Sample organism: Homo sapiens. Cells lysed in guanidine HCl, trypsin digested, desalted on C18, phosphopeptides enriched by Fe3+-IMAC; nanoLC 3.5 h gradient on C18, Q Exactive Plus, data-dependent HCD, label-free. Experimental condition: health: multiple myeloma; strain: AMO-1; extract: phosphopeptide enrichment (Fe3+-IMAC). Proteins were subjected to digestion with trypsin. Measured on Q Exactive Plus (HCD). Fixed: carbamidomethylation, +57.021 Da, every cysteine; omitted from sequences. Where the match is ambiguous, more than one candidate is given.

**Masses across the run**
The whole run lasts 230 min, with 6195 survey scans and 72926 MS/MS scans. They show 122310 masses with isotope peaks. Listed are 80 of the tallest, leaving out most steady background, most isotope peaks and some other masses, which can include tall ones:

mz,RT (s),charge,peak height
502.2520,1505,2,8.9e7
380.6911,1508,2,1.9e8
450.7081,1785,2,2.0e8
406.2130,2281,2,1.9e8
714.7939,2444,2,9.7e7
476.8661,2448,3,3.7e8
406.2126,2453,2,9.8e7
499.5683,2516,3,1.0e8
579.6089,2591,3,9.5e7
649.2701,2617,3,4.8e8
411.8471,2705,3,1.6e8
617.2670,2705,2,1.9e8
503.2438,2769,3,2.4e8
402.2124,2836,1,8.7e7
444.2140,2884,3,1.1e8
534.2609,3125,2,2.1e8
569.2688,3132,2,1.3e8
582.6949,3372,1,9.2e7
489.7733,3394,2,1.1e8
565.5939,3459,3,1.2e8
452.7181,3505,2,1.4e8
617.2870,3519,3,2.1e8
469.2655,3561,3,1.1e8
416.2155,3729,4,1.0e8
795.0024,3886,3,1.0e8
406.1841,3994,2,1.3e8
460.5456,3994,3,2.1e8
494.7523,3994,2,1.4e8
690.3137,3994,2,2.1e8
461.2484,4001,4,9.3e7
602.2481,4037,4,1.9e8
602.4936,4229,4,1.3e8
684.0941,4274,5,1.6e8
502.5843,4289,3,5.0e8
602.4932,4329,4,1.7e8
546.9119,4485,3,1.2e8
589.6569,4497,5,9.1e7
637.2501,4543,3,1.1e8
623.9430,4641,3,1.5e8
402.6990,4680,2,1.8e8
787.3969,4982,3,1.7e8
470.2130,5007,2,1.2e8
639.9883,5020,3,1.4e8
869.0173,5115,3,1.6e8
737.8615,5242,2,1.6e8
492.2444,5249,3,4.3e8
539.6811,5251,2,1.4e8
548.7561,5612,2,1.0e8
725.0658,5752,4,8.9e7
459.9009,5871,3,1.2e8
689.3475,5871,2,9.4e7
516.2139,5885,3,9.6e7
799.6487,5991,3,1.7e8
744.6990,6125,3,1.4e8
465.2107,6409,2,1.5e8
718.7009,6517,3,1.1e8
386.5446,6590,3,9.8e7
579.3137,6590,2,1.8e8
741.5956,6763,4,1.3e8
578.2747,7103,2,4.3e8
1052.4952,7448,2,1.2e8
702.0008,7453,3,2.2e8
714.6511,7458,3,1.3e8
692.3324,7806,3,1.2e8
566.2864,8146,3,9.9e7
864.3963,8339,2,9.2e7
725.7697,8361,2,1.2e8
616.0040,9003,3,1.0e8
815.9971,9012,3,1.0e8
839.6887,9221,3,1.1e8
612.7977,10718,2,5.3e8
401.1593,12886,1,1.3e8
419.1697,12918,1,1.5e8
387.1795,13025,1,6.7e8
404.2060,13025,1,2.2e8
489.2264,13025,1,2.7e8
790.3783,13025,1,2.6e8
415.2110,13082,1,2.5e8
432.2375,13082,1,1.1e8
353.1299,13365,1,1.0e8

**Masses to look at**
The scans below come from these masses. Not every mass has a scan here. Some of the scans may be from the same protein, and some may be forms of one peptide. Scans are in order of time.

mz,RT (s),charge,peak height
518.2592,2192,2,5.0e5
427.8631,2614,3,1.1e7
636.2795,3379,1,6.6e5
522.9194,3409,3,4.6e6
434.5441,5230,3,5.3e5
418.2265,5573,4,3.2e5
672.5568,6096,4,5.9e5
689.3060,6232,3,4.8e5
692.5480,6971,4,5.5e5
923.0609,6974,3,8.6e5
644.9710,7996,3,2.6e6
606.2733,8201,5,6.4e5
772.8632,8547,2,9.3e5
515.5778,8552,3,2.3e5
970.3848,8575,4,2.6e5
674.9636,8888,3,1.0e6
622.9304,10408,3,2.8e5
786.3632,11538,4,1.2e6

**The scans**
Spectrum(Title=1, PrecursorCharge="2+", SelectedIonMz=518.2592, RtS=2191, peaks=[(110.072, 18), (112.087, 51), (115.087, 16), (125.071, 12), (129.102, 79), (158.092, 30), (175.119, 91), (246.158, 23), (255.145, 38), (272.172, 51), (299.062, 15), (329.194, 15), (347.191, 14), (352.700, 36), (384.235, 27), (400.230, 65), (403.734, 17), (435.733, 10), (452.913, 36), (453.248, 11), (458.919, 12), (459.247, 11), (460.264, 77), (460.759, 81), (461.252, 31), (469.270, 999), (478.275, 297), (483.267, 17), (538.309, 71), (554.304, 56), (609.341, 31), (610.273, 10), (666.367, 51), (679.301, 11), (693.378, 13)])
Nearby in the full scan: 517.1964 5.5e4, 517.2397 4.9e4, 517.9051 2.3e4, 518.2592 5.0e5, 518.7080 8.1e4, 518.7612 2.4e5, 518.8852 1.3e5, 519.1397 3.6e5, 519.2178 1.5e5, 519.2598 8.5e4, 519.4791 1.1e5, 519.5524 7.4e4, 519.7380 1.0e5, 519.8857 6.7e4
Peak identities:
- 175.119: y1+ +R
- 272.172: y2+ +P
- 329.194: y3+ +G
- 400.230: y4+ +A
- 384.235: b4+
- 158.092: y1-NH3+
- 255.145: y2-NH3+
- 483.267: y5-H3PO4+
- 554.304: y6-H3PO4+
- 538.309: b6-H3PO4+
- 609.341: b7-H3PO4+
- 666.367: b8-H3PO4+
- 469.270: prec-H3PO4++
- 112.087: imm. R-NH3
Candidate: GGLRAT(ph)AGPR (confident, 99%)
Protein: Liprin-beta-2 (PPFIBP2, Q8ND30)

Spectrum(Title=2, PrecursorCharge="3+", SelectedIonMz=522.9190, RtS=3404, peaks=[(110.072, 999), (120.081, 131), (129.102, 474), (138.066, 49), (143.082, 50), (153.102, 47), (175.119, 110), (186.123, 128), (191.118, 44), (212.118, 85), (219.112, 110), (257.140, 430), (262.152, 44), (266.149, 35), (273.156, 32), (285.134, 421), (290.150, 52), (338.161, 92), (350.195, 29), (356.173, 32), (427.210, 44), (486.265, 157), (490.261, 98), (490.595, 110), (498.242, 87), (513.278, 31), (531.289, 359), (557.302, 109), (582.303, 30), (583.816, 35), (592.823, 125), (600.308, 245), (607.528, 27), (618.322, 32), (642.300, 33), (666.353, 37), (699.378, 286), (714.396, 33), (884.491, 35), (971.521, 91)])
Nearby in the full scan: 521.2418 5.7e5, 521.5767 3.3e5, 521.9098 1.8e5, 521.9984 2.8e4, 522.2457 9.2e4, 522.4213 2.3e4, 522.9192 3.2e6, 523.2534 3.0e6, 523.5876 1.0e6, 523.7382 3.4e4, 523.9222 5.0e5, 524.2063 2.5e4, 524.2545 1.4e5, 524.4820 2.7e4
Peak identities:
- 175.119: y1+ +R
- 262.152: y2+ +S
- 531.289: y5+ +PTA
- 266.149: y5++
- 285.134: b2+ +HF
- 356.173: b3+ +A
- 427.210: b4+ +A
- 498.242: b5+ +A
- 642.300: b7+ +SG
- 513.278: y5-H2O+
- 600.308: y6-H3PO4+
- 699.378: y7-H3PO4+
- 350.195: y7-H3PO4++
- 884.491: y9-H3PO4+
- 971.521: y10-H3PO4+
- 486.265: y10-H3PO4++
- 557.302: y12-H3PO4++
- 592.823: y13-H3PO4++
- 666.353: y14-H3PO4++
- 338.161: b3-H2O+
- 257.140: a2+
- 490.261: prec-H3PO4+++
- 143.082: internal AA
- 186.123: internal GK
- 191.118: internal FA-CO
- 219.112: internal FA
- 273.156: internal SGK
- 290.150: internal FAA
- 110.072: imm. H
- 120.081: imm. F
- 490.595: prec-H3PO4+++ isotope
Candidate: HFAAASGKVS(ph)PTASR (confident, 99%)
Protein: Tumor necrosis factor alpha-induced protein 3 (TNFAIP3, P21580)

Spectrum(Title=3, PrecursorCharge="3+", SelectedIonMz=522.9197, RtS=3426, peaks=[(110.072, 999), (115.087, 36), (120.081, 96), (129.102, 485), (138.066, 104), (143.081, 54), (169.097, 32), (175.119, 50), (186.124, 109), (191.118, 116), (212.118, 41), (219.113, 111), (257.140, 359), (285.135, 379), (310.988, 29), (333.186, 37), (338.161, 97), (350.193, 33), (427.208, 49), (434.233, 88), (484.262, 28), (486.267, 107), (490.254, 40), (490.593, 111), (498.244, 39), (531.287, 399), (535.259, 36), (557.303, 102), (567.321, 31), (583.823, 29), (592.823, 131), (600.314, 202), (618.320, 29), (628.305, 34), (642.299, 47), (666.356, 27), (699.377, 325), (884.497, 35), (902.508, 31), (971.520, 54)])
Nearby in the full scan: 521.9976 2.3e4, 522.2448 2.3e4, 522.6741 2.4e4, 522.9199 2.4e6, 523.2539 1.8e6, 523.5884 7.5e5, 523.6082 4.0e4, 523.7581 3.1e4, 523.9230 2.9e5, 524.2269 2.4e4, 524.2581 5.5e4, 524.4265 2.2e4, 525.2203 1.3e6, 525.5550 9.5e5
The same precursor as scan 2 and at about the same time. Recurring here: that scan's b2+, b4+, b5+, b7+, y1+ and y5+.
Peak identities:
- 175.119: y1+ +R
- 333.186: y3+ +AS
- 434.233: y4+ +T
- 531.287: y5+ +P
- 535.259: y10++
- 285.135: b2+ +HF
- 427.208: b4+ +AA
- 498.244: b5+ +A
- 642.299: b7+ +SG
- 600.314: y6-H3PO4+
- 699.377: y7-H3PO4+
- 350.193: y7-H3PO4++
- 884.497: y9-H3PO4+
- 971.520: y10-H3PO4+
- 486.267: y10-H3PO4++
- 557.303: y12-H3PO4++
- 592.823: y13-H3PO4++
- 666.356: y14-H3PO4++
- 338.161: b3-H2O+
- 257.140: a2+
- 490.254: prec-H3PO4+++
- 115.087: internal AA-CO
- 143.081: internal AA
- 186.124: internal GK
- 191.118: internal FA-CO
- 219.113: internal FA
- 110.072: imm. H
- 120.081: imm. F
Candidate: HFAAASGKVS(ph)PTASR (confident, 99%)
Protein: Tumor necrosis factor alpha-induced protein 3 (TNFAIP3, P21580)

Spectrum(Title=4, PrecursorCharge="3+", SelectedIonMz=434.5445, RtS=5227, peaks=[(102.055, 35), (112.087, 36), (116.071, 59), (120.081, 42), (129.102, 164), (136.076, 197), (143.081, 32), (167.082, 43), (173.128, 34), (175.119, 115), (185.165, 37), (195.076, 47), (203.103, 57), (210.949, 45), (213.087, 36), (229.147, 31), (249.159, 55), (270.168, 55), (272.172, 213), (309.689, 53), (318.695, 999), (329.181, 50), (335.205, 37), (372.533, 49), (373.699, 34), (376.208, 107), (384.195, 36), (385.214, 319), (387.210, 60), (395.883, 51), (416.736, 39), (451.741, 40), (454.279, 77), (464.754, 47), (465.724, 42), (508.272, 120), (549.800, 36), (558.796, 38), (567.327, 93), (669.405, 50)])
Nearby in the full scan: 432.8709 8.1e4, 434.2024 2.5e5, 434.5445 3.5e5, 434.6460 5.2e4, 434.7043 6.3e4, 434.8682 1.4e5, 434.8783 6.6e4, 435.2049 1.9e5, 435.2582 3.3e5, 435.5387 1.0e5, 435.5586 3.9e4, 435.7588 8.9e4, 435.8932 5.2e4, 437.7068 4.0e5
Peak identities:
- 175.119: y1+ +R
- 272.172: y2+ +P
- 384.195: y6++
- 465.724: y7++ +Y
- 454.279: y4-H3PO4+
- 669.405: y6-H3PO4+
- 335.205: y6-H3PO4++
- 416.736: y7-H3PO4++
- 102.055: a1+
- 112.087: imm. R-NH3
- 136.076: imm. Y
Candidate: EELYSKVT(ph)PR (likely, 75%); or EELYS(ph)KVTPR (unlikely, 20%)
Protein: Ubiquitin-associated and SH3 domain-containing protein B (UBASH3B, Q8TF42)

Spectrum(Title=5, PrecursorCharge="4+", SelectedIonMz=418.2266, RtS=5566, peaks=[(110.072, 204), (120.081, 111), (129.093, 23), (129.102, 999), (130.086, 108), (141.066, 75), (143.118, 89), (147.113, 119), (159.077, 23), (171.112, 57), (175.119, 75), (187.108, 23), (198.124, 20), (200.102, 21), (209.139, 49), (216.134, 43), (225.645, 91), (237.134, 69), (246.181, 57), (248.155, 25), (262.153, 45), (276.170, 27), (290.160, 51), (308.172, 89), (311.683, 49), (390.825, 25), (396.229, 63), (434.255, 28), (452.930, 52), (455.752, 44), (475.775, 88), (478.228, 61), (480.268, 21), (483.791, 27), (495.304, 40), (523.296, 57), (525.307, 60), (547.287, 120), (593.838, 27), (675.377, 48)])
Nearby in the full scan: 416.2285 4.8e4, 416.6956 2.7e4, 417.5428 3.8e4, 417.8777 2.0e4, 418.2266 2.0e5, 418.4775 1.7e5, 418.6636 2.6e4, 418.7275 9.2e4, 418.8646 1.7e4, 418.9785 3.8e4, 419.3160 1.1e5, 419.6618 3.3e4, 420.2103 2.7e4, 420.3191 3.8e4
Peak identities:
- 147.113: y1+ +K
- 216.134: b2+ +SK
- 523.296: b5+ +GIH
- 262.153: b5++
- 311.683: b6++ +V
- 129.102: y1-H2O+
- 130.086: y1-NH3+
- 547.287: y5-H3PO4+
- 675.377: y6-H3PO4+
- 475.775: y8-H3PO4++
- 525.307: y9-H3PO4++
- 593.838: y10-H3PO4++
- 198.124: b2-H2O+
- 495.304: a5+
- 308.172: internal GIH
- 110.072: imm. H
- 120.081: imm. F
Candidate: SKGIHVFKKPS(ph)FSK (possible, 55%); or SKGIHVFKKPSFS(ph)K (possible, 45%)
Protein: RalA-binding protein 1 (RALBP1, Q15311)

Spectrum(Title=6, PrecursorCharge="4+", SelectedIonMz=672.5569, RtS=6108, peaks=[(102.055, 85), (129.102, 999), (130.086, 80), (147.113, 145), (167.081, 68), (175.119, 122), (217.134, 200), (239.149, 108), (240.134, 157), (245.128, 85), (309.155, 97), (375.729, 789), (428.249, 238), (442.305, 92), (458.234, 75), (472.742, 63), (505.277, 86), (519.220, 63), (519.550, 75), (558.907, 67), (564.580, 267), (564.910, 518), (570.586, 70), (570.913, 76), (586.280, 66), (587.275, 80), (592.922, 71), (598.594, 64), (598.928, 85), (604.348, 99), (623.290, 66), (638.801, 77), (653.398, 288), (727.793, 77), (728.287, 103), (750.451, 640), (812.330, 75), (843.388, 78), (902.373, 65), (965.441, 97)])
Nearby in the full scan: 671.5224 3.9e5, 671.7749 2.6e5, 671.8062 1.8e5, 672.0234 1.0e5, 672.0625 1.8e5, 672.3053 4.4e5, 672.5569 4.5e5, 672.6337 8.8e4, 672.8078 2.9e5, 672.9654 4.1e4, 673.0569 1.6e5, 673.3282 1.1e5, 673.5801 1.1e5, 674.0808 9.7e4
Peak identities:
- 147.113: y1+ +K
- 442.305: y4+ +PVV
- 653.398: y6+ +PN
- 750.451: y7+ +P
- 375.729: y7++
- 458.234: b4+
- 129.102: y1-H2O+
- 130.086: y1-NH3+
- 239.149: b2-H2O+
- 240.134: b2-NH3+
- 727.793: b13-H3PO4++
- 309.155: internal PPN
- 505.277: internal PPNPV
- 604.348: internal PPNPVV
- 102.055: imm. E
Candidate: QKSNS(ph)QSDSHDEEVSPTPPNPVVK selected as M+1 (unlikely, 25%); or QKSNSQSDS(ph)HDEEVSPTPPNPVVK selected as M+1 (unlikely, 20%); or QKSNSQS(ph)DSHDEEVSPTPPNPVVK selected as M+1 (unlikely, 20%); or QKSNSQSDSHDEEVS(ph)PTPPNPVVK selected as M+1 (unlikely, 15%)
Protein: cAMP-dependent protein kinase type I-beta regulatory subunit (PRKAR1B, P31321), if the peptide is right

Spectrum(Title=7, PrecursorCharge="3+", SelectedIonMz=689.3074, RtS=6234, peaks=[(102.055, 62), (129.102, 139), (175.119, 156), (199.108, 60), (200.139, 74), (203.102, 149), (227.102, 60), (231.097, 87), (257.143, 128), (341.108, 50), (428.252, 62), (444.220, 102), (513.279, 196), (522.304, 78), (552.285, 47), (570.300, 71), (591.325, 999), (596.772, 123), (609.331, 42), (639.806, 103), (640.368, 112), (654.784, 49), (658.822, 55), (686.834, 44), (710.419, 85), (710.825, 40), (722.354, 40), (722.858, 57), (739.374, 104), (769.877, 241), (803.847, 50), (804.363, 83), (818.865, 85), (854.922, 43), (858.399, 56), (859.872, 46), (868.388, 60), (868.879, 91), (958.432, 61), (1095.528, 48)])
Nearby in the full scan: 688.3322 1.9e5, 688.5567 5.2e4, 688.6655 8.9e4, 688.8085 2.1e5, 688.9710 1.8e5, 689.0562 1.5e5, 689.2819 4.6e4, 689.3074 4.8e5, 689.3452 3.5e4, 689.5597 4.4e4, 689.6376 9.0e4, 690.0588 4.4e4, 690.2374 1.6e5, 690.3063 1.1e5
Peak identities:
- 175.119: y1+ +R
- 444.220: y4+ +PGD
- 818.865: y15++
- 859.872: b17++
- 769.877: y15-H3PO4++
- 341.108: b4-NH3+
Candidate: AGNDAPAGCLSQAART(ph)PGDR selected as M+1 (possible, 40%); or AGNDAPAGCLS(ph)QAARTPGDR selected as M+1 (unlikely, 15%)
Protein: Tumor necrosis factor alpha-induced protein 3 (TNFAIP3, P21580), if the peptide is right

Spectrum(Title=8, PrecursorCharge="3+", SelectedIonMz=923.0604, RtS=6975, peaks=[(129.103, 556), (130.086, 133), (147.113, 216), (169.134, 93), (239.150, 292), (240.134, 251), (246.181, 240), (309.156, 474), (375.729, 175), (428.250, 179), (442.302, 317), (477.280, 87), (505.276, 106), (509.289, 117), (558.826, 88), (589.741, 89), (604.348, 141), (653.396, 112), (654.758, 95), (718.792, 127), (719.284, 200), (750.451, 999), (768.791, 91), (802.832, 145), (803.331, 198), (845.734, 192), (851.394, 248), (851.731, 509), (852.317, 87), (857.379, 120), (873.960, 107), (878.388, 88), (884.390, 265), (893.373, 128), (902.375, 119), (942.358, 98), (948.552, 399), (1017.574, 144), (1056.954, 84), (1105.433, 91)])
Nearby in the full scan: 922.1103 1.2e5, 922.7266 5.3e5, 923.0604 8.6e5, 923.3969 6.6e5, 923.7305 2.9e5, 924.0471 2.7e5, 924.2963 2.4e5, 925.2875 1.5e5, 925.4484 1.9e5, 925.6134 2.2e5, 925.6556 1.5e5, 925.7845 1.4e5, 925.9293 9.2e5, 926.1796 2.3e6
Peak identities:
- 147.113: y1+ +K
- 246.181: y2+ +V
- 442.302: y4+ +PV
- 653.396: y6+ +PN
- 750.451: y7+ +P
- 375.729: y7++
- 948.552: y9+ +PT
- 129.103: y1-H2O+
- 130.086: y1-NH3+
- 1017.574: y10-H3PO4+
- 509.289: y10-H3PO4++
- 558.826: y11-H3PO4++
- 239.150: b2-H2O+
- 240.134: b2-NH3+
- 857.379: b8-H3PO4+
- 309.156: internal PPN
- 505.276: internal PPNPV
- 604.348: internal PPNPVV
Candidate: QKS(ph)NSQSDSHDEEVS(ph)PTPPNPVVK selected as M+1 (unlikely, 30%); or QKSNS(ph)QSDSHDEEVS(ph)PTPPNPVVK selected as M+1 (unlikely, 25%); or QKSNSQS(ph)DSHDEEVS(ph)PTPPNPVVK selected as M+1 (unlikely, 15%); or QKSNSQSDS(ph)HDEEVS(ph)PTPPNPVVK selected as M+1 (unlikely, 15%)
Protein: cAMP-dependent protein kinase type I-beta regulatory subunit (PRKAR1B, P31321)

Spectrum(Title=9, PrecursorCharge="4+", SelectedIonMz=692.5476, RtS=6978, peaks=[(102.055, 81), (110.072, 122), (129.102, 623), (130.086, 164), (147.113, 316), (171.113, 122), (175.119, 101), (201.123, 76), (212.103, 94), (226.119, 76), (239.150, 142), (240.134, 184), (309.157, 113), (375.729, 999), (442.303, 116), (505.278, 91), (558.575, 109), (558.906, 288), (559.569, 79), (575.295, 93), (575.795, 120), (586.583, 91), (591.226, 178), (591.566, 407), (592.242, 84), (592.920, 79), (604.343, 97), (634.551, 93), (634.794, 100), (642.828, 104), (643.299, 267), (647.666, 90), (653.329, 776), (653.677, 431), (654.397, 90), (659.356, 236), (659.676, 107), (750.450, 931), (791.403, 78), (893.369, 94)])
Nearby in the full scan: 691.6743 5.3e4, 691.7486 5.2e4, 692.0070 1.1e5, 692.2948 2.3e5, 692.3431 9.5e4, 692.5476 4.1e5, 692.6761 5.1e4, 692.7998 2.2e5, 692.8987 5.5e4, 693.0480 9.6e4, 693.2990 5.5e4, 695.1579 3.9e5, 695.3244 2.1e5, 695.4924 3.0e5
Peak identities:
- 147.113: y1+ +K
- 442.303: y4+ +PVV
- 750.450: y7+ +PPN
- 375.729: y7++
- 129.102: y1-H2O+
- 130.086: y1-NH3+
- 239.150: b2-H2O+
- 240.134: b2-NH3+
- 309.157: internal PPN
- 505.278: internal PPNPV
- 604.343: internal PPNPVV
- 102.055: imm. E
- 110.072: imm. H
Candidate: QKSNSQSDSHDEEVS(ph)PT(ph)PPNPVVK selected as M+1 (unlikely, 10%); or QKSNS(ph)QSDSHDEEVS(ph)PTPPNPVVK selected as M+1 (unlikely, 10%); or QKSNSQS(ph)DSHDEEVS(ph)PTPPNPVVK selected as M+1 (unlikely, 5%); or QKSNSQSDS(ph)HDEEVS(ph)PTPPNPVVK selected as M+1 (unlikely, 5%)
Protein: cAMP-dependent protein kinase type I-beta regulatory subunit (PRKAR1B, P31321), if the peptide is right

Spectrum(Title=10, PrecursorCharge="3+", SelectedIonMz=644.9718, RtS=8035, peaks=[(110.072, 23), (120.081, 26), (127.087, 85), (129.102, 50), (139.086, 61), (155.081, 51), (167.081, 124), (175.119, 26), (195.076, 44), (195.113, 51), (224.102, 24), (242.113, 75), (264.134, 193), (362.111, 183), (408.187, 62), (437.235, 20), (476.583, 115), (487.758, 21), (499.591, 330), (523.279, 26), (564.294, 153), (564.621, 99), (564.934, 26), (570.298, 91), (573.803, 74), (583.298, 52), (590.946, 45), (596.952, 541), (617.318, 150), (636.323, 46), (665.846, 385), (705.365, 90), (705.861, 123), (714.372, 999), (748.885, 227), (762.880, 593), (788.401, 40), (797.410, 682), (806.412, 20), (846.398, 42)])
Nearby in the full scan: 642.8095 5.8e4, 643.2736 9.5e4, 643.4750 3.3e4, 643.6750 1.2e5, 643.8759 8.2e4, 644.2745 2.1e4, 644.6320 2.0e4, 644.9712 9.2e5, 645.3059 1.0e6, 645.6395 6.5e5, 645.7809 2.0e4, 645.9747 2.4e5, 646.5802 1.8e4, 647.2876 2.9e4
Peak identities:
- 175.119: y1+ +R
- 437.235: y8++
- 487.758: y9++ +T
- 523.279: y10++ +A
- 573.803: y11++ +T
- 617.318: y12++ +S
- 665.846: y13++ +P
- 714.372: y14++ +P
- 846.398: y16++ +PS(ph)
- 596.952: y17+++ +P
- 242.113: b3+ +SGP
- 705.365: y14-H2O++
- 705.861: y14-NH3++
- 748.885: y15-H3PO4++
- 797.410: y16-H3PO4++
- 224.102: b3-H2O+
- 408.187: b5-H3PO4+
- 127.087: internal GP-CO
- 155.081: internal GP
- 195.113: internal PP
- 362.111: internal PPS(ph)
- 120.081: imm. F
Candidate: SGPPS(ph)PPSTATSFGGPRPR (confident, 99%)
Protein: Helicase SRCAP (SRCAP, Q6ZRS2)

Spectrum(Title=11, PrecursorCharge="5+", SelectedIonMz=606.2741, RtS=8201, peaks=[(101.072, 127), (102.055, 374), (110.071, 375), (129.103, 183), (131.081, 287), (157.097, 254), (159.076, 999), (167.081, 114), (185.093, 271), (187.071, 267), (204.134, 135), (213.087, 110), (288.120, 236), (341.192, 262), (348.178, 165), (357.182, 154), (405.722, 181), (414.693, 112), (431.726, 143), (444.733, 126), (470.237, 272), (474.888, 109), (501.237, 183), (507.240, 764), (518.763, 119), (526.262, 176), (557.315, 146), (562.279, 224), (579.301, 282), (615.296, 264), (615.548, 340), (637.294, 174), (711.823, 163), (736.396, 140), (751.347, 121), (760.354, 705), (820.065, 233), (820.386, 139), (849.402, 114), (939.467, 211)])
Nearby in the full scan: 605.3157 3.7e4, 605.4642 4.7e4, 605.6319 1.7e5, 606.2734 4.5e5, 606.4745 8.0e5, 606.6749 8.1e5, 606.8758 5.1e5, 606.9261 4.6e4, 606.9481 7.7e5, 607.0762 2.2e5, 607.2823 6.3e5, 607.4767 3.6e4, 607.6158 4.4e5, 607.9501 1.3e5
Peak identities:
- 204.134: y2+ +GK
- 341.192: y3+ +H
- 357.182: y6++ +EKD
- 414.693: y7++ +D
- 159.076: b2+ +TG
- 288.120: b3+ +E
- 129.103: y1-H2O+
- 348.178: y6-H2O++
- 711.823: y13-H3PO4++
- 760.354: y14-H3PO4++
- 507.240: b10-H2O++
- 131.081: a2+
- 157.097: internal PS-CO
- 167.081: internal PS-H2O
- 185.093: internal PS
- 187.071: internal GE
- 213.087: internal PD
- 102.055: imm. E
- 110.071: imm. H
Candidate: TGEPSPPHDILHEPPDVVS(ph)DDEKDHGK (likely, 80%); or TGEPS(ph)PPHDILHEPPDVVSDDEKDHGK (unlikely, 5%)
Protein: RalA-binding protein 1 (RALBP1, Q15311)

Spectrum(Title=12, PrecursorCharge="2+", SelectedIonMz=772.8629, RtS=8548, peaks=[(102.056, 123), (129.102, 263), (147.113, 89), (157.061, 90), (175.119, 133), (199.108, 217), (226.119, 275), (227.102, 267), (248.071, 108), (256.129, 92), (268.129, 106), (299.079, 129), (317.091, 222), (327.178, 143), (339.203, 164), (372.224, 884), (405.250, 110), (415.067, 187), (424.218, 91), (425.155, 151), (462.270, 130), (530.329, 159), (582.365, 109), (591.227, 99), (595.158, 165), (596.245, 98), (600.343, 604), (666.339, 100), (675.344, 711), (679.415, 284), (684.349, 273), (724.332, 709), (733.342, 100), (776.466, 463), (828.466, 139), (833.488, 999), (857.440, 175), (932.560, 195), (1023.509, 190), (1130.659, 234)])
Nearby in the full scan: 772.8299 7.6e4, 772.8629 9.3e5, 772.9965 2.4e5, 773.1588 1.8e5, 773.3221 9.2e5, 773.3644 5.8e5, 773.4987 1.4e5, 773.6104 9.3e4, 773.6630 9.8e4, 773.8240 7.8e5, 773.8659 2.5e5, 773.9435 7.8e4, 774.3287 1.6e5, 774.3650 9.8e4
Peak identities:
- 147.113: y1+ +K
- 372.224: y3+ +PQ
- 582.365: y5+ +PL
- 679.415: y6+ +P
- 776.466: y7+ +P
- 833.488: y8+ +G
- 932.560: y9+ +V
- 1130.659: y11+ +PT
- 248.071: b2+ +CS
- 415.067: b3+ +S(ph)
- 129.102: y1-H2O+
- 600.343: y12-H3PO4++
- 317.091: b3-H3PO4+
- 595.158: b5-H2O+
- 199.108: internal PT
- 226.119: internal PQ
- 339.203: internal LPQ
- 405.250: internal PPPL
Candidate: CSS(ph)PTVGPPPLPQK (confident, 99%)
Protein: Liprin-beta-2 (PPFIBP2, Q8ND30)

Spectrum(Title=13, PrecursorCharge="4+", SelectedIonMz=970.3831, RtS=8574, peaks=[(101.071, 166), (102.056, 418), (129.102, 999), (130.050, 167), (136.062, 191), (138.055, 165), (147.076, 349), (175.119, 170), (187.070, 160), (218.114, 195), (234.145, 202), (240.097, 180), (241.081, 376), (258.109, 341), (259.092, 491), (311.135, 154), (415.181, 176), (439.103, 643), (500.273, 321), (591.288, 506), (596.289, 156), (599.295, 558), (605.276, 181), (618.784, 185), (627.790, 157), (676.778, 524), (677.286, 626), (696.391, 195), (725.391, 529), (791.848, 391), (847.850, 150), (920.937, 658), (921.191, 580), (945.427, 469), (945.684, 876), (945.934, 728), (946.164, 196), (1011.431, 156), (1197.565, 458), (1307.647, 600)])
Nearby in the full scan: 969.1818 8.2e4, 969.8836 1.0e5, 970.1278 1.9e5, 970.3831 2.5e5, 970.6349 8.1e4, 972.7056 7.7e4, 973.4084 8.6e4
Peak identities:
- 234.145: y2+ +SK
- 725.391: y7+
- 676.778: y12++
- 500.273: b4+
- 696.391: b6+ +PV
- 129.102: y1-H2O+
- 627.790: y12-H3PO4++
- 791.848: b14-H3PO4++
- 101.071: imm. Q
- 102.056: imm. E
- 677.286: y12++ isotope
Candidate: IKEEPVS(ph)EEGEEDEEQEAEEEPM(ox)DTS(ph)PSGLHSK selected as M+2 (possible, 50%); or IKEEPVS(ph)EEGEEDEEQEAEEEPM(ox)DT(ph)SPSGLHSK selected as M+2 (unlikely, 5%)
Protein: DNA-directed RNA polymerase III subunit RPC5 (POLR3E, Q9NVU0), if the peptide is right

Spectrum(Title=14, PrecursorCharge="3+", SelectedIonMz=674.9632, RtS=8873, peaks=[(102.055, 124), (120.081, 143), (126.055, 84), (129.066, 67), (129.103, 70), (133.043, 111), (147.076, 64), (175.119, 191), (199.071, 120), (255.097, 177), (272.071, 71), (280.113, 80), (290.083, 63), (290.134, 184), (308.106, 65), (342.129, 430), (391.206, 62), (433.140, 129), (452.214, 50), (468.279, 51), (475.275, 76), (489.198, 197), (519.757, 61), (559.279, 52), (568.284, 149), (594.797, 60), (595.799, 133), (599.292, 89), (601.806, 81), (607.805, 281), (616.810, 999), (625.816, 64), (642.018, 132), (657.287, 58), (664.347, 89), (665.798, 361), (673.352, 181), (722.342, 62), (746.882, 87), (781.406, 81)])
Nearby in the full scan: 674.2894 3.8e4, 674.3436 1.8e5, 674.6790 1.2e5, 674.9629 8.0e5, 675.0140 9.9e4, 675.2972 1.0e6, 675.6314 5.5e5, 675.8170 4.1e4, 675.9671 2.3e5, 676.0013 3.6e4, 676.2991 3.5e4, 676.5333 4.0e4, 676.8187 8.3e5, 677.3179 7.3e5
Peak identities:
- 175.119: y1+ +R
- 468.279: y3+ +HR
- 781.406: y6+ +PSE
- 391.206: y6++
- 665.798: y11++
- 722.342: y12++ +L
- 433.140: b3+ +(ac)-TEC
- 519.757: y9-H3PO4++
- 568.284: y10-H3PO4++
- 616.810: y11-H3PO4++
- 657.287: y11-NH3++
- 673.352: y12-H3PO4++
- 746.882: y13-H3PO4++
- 255.097: b2-H2O+
- 280.113: internal CF-CO
- 308.106: internal CF
- 102.055: imm. E
- 120.081: imm. F
- 133.043: imm. C(cam)
Candidate: (ac)-TECFLPPTSS(ph)PSEHRR (likely, 65%); or (ac)-TECFLPPTS(ph)SPSEHRR (unlikely, 20%); or (ac)-TECFLPPT(ph)SSPSEHRR (unlikely, 10%)
Protein: RalA-binding protein 1 (RALBP1, Q15311)

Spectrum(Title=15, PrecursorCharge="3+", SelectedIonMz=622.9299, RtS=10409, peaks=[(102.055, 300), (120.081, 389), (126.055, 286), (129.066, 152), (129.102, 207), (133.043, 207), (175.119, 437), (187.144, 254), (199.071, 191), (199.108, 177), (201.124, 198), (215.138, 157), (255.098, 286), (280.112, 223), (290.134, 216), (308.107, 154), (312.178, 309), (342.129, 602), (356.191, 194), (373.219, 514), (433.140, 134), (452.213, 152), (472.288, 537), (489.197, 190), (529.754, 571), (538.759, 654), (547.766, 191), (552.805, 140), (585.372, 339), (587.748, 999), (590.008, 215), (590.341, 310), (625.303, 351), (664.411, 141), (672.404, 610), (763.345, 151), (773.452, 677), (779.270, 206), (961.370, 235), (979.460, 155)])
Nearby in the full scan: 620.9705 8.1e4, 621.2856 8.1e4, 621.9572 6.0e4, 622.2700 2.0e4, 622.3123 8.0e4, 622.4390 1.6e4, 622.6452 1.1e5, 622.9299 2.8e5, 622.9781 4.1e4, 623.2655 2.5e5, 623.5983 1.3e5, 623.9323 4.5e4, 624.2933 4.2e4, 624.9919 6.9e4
Peak identities:
- 175.119: y1+ +R
- 312.178: y2+ +H
- 625.303: y5+ +PSE
- 587.748: y10++
- 433.140: b3+ +(ac)-TEC
- 979.460: y9-H3PO4+
- 538.759: y10-H3PO4++
- 255.098: b2-H2O+
- 102.055: imm. E
- 120.081: imm. F
- 133.043: imm. C(cam)
Candidate: (ac)-TECFLPPTSS(ph)PSEHR (possible, 60%); or (ac)-TECFLPPTS(ph)SPSEHR (unlikely, 20%); or (ac)-TECFLPPT(ph)SSPSEHR (unlikely, 10%)
Protein: RalA-binding protein 1 (RALBP1, Q15311)

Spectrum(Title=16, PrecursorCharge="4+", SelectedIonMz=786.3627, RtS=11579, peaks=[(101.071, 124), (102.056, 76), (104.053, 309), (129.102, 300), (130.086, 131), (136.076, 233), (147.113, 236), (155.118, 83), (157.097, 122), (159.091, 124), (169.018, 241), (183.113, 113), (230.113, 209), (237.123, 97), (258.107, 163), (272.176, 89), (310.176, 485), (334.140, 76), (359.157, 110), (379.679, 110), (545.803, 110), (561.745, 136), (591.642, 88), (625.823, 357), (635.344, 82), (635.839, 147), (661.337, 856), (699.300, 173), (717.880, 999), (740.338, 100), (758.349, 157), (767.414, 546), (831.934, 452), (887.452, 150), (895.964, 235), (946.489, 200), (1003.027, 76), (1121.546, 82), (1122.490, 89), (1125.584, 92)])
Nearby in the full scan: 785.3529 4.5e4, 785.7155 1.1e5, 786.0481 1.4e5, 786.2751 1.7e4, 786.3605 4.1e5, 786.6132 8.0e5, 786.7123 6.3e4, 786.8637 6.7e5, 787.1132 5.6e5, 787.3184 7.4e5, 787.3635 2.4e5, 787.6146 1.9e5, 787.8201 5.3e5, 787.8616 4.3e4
Peak identities: nothing assigned
Candidate: unassigned

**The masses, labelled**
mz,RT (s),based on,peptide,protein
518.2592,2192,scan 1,GGLRAT(ph)AGPR,PPFIBP2
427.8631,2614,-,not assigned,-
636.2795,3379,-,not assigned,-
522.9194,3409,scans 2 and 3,HFAAASGKVS(ph)PTASR,TNFAIP3
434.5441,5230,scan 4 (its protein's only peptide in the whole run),EELYSKVT(ph)PR (site uncertain),UBASH3B (rests on one peptide)
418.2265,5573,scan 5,SKGIHVFKKPS(ph)FSK (site uncertain),RALBP1
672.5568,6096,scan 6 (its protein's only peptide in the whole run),QKSNS(ph)QSDSHDEEVSPTPPNPVVK selected as M+1 (only a guess),"PRKAR1B, if the peptide is right (rests on one peptide)"
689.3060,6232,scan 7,AGNDAPAGCLSQAART(ph)PGDR selected as M+1 (only a guess),"TNFAIP3, if the peptide is right"
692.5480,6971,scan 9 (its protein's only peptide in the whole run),QKSNSQSDSHDEEVS(ph)PT(ph)PPNPVVK selected as M+1 (only a guess),"PRKAR1B, if the peptide is right (rests on one peptide)"
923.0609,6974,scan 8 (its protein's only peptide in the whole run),QKS(ph)NSQSDSHDEEVS(ph)PTPPNPVVK selected as M+1 (site uncertain),PRKAR1B (rests on one peptide)
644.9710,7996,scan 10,SGPPS(ph)PPSTATSFGGPRPR,SRCAP
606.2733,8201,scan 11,TGEPSPPHDILHEPPDVVS(ph)DDEKDHGK (site uncertain),RALBP1
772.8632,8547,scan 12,CSS(ph)PTVGPPPLPQK,PPFIBP2
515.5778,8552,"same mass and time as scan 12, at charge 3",CSS(ph)PTVGPPPLPQK,PPFIBP2
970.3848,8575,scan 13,IKEEPVS(ph)EEGEEDEEQEAEEEPM(ox)DTS(ph)PSGLHSK selected as M+2 (uncertain),"POLR3E, if the peptide is right"
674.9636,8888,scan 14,(ac)-TECFLPPTSS(ph)PSEHRR (site uncertain),RALBP1
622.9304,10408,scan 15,(ac)-TECFLPPTSS(ph)PSEHR (site uncertain),RALBP1
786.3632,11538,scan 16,not assigned,-

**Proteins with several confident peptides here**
- Scans 1 and 12: 2 peptides of Liprin-beta-2 (PPFIBP2, Q8ND30). These scans cover residues 361-374 and 528-537 of its 876 residues.
- Scans 5, 11, 14 and 15: 4 peptides of RalA-binding protein 1 (RALBP1, Q15311). These scans cover residues 2-17, 44-70 and 106-119 of its 655 residues.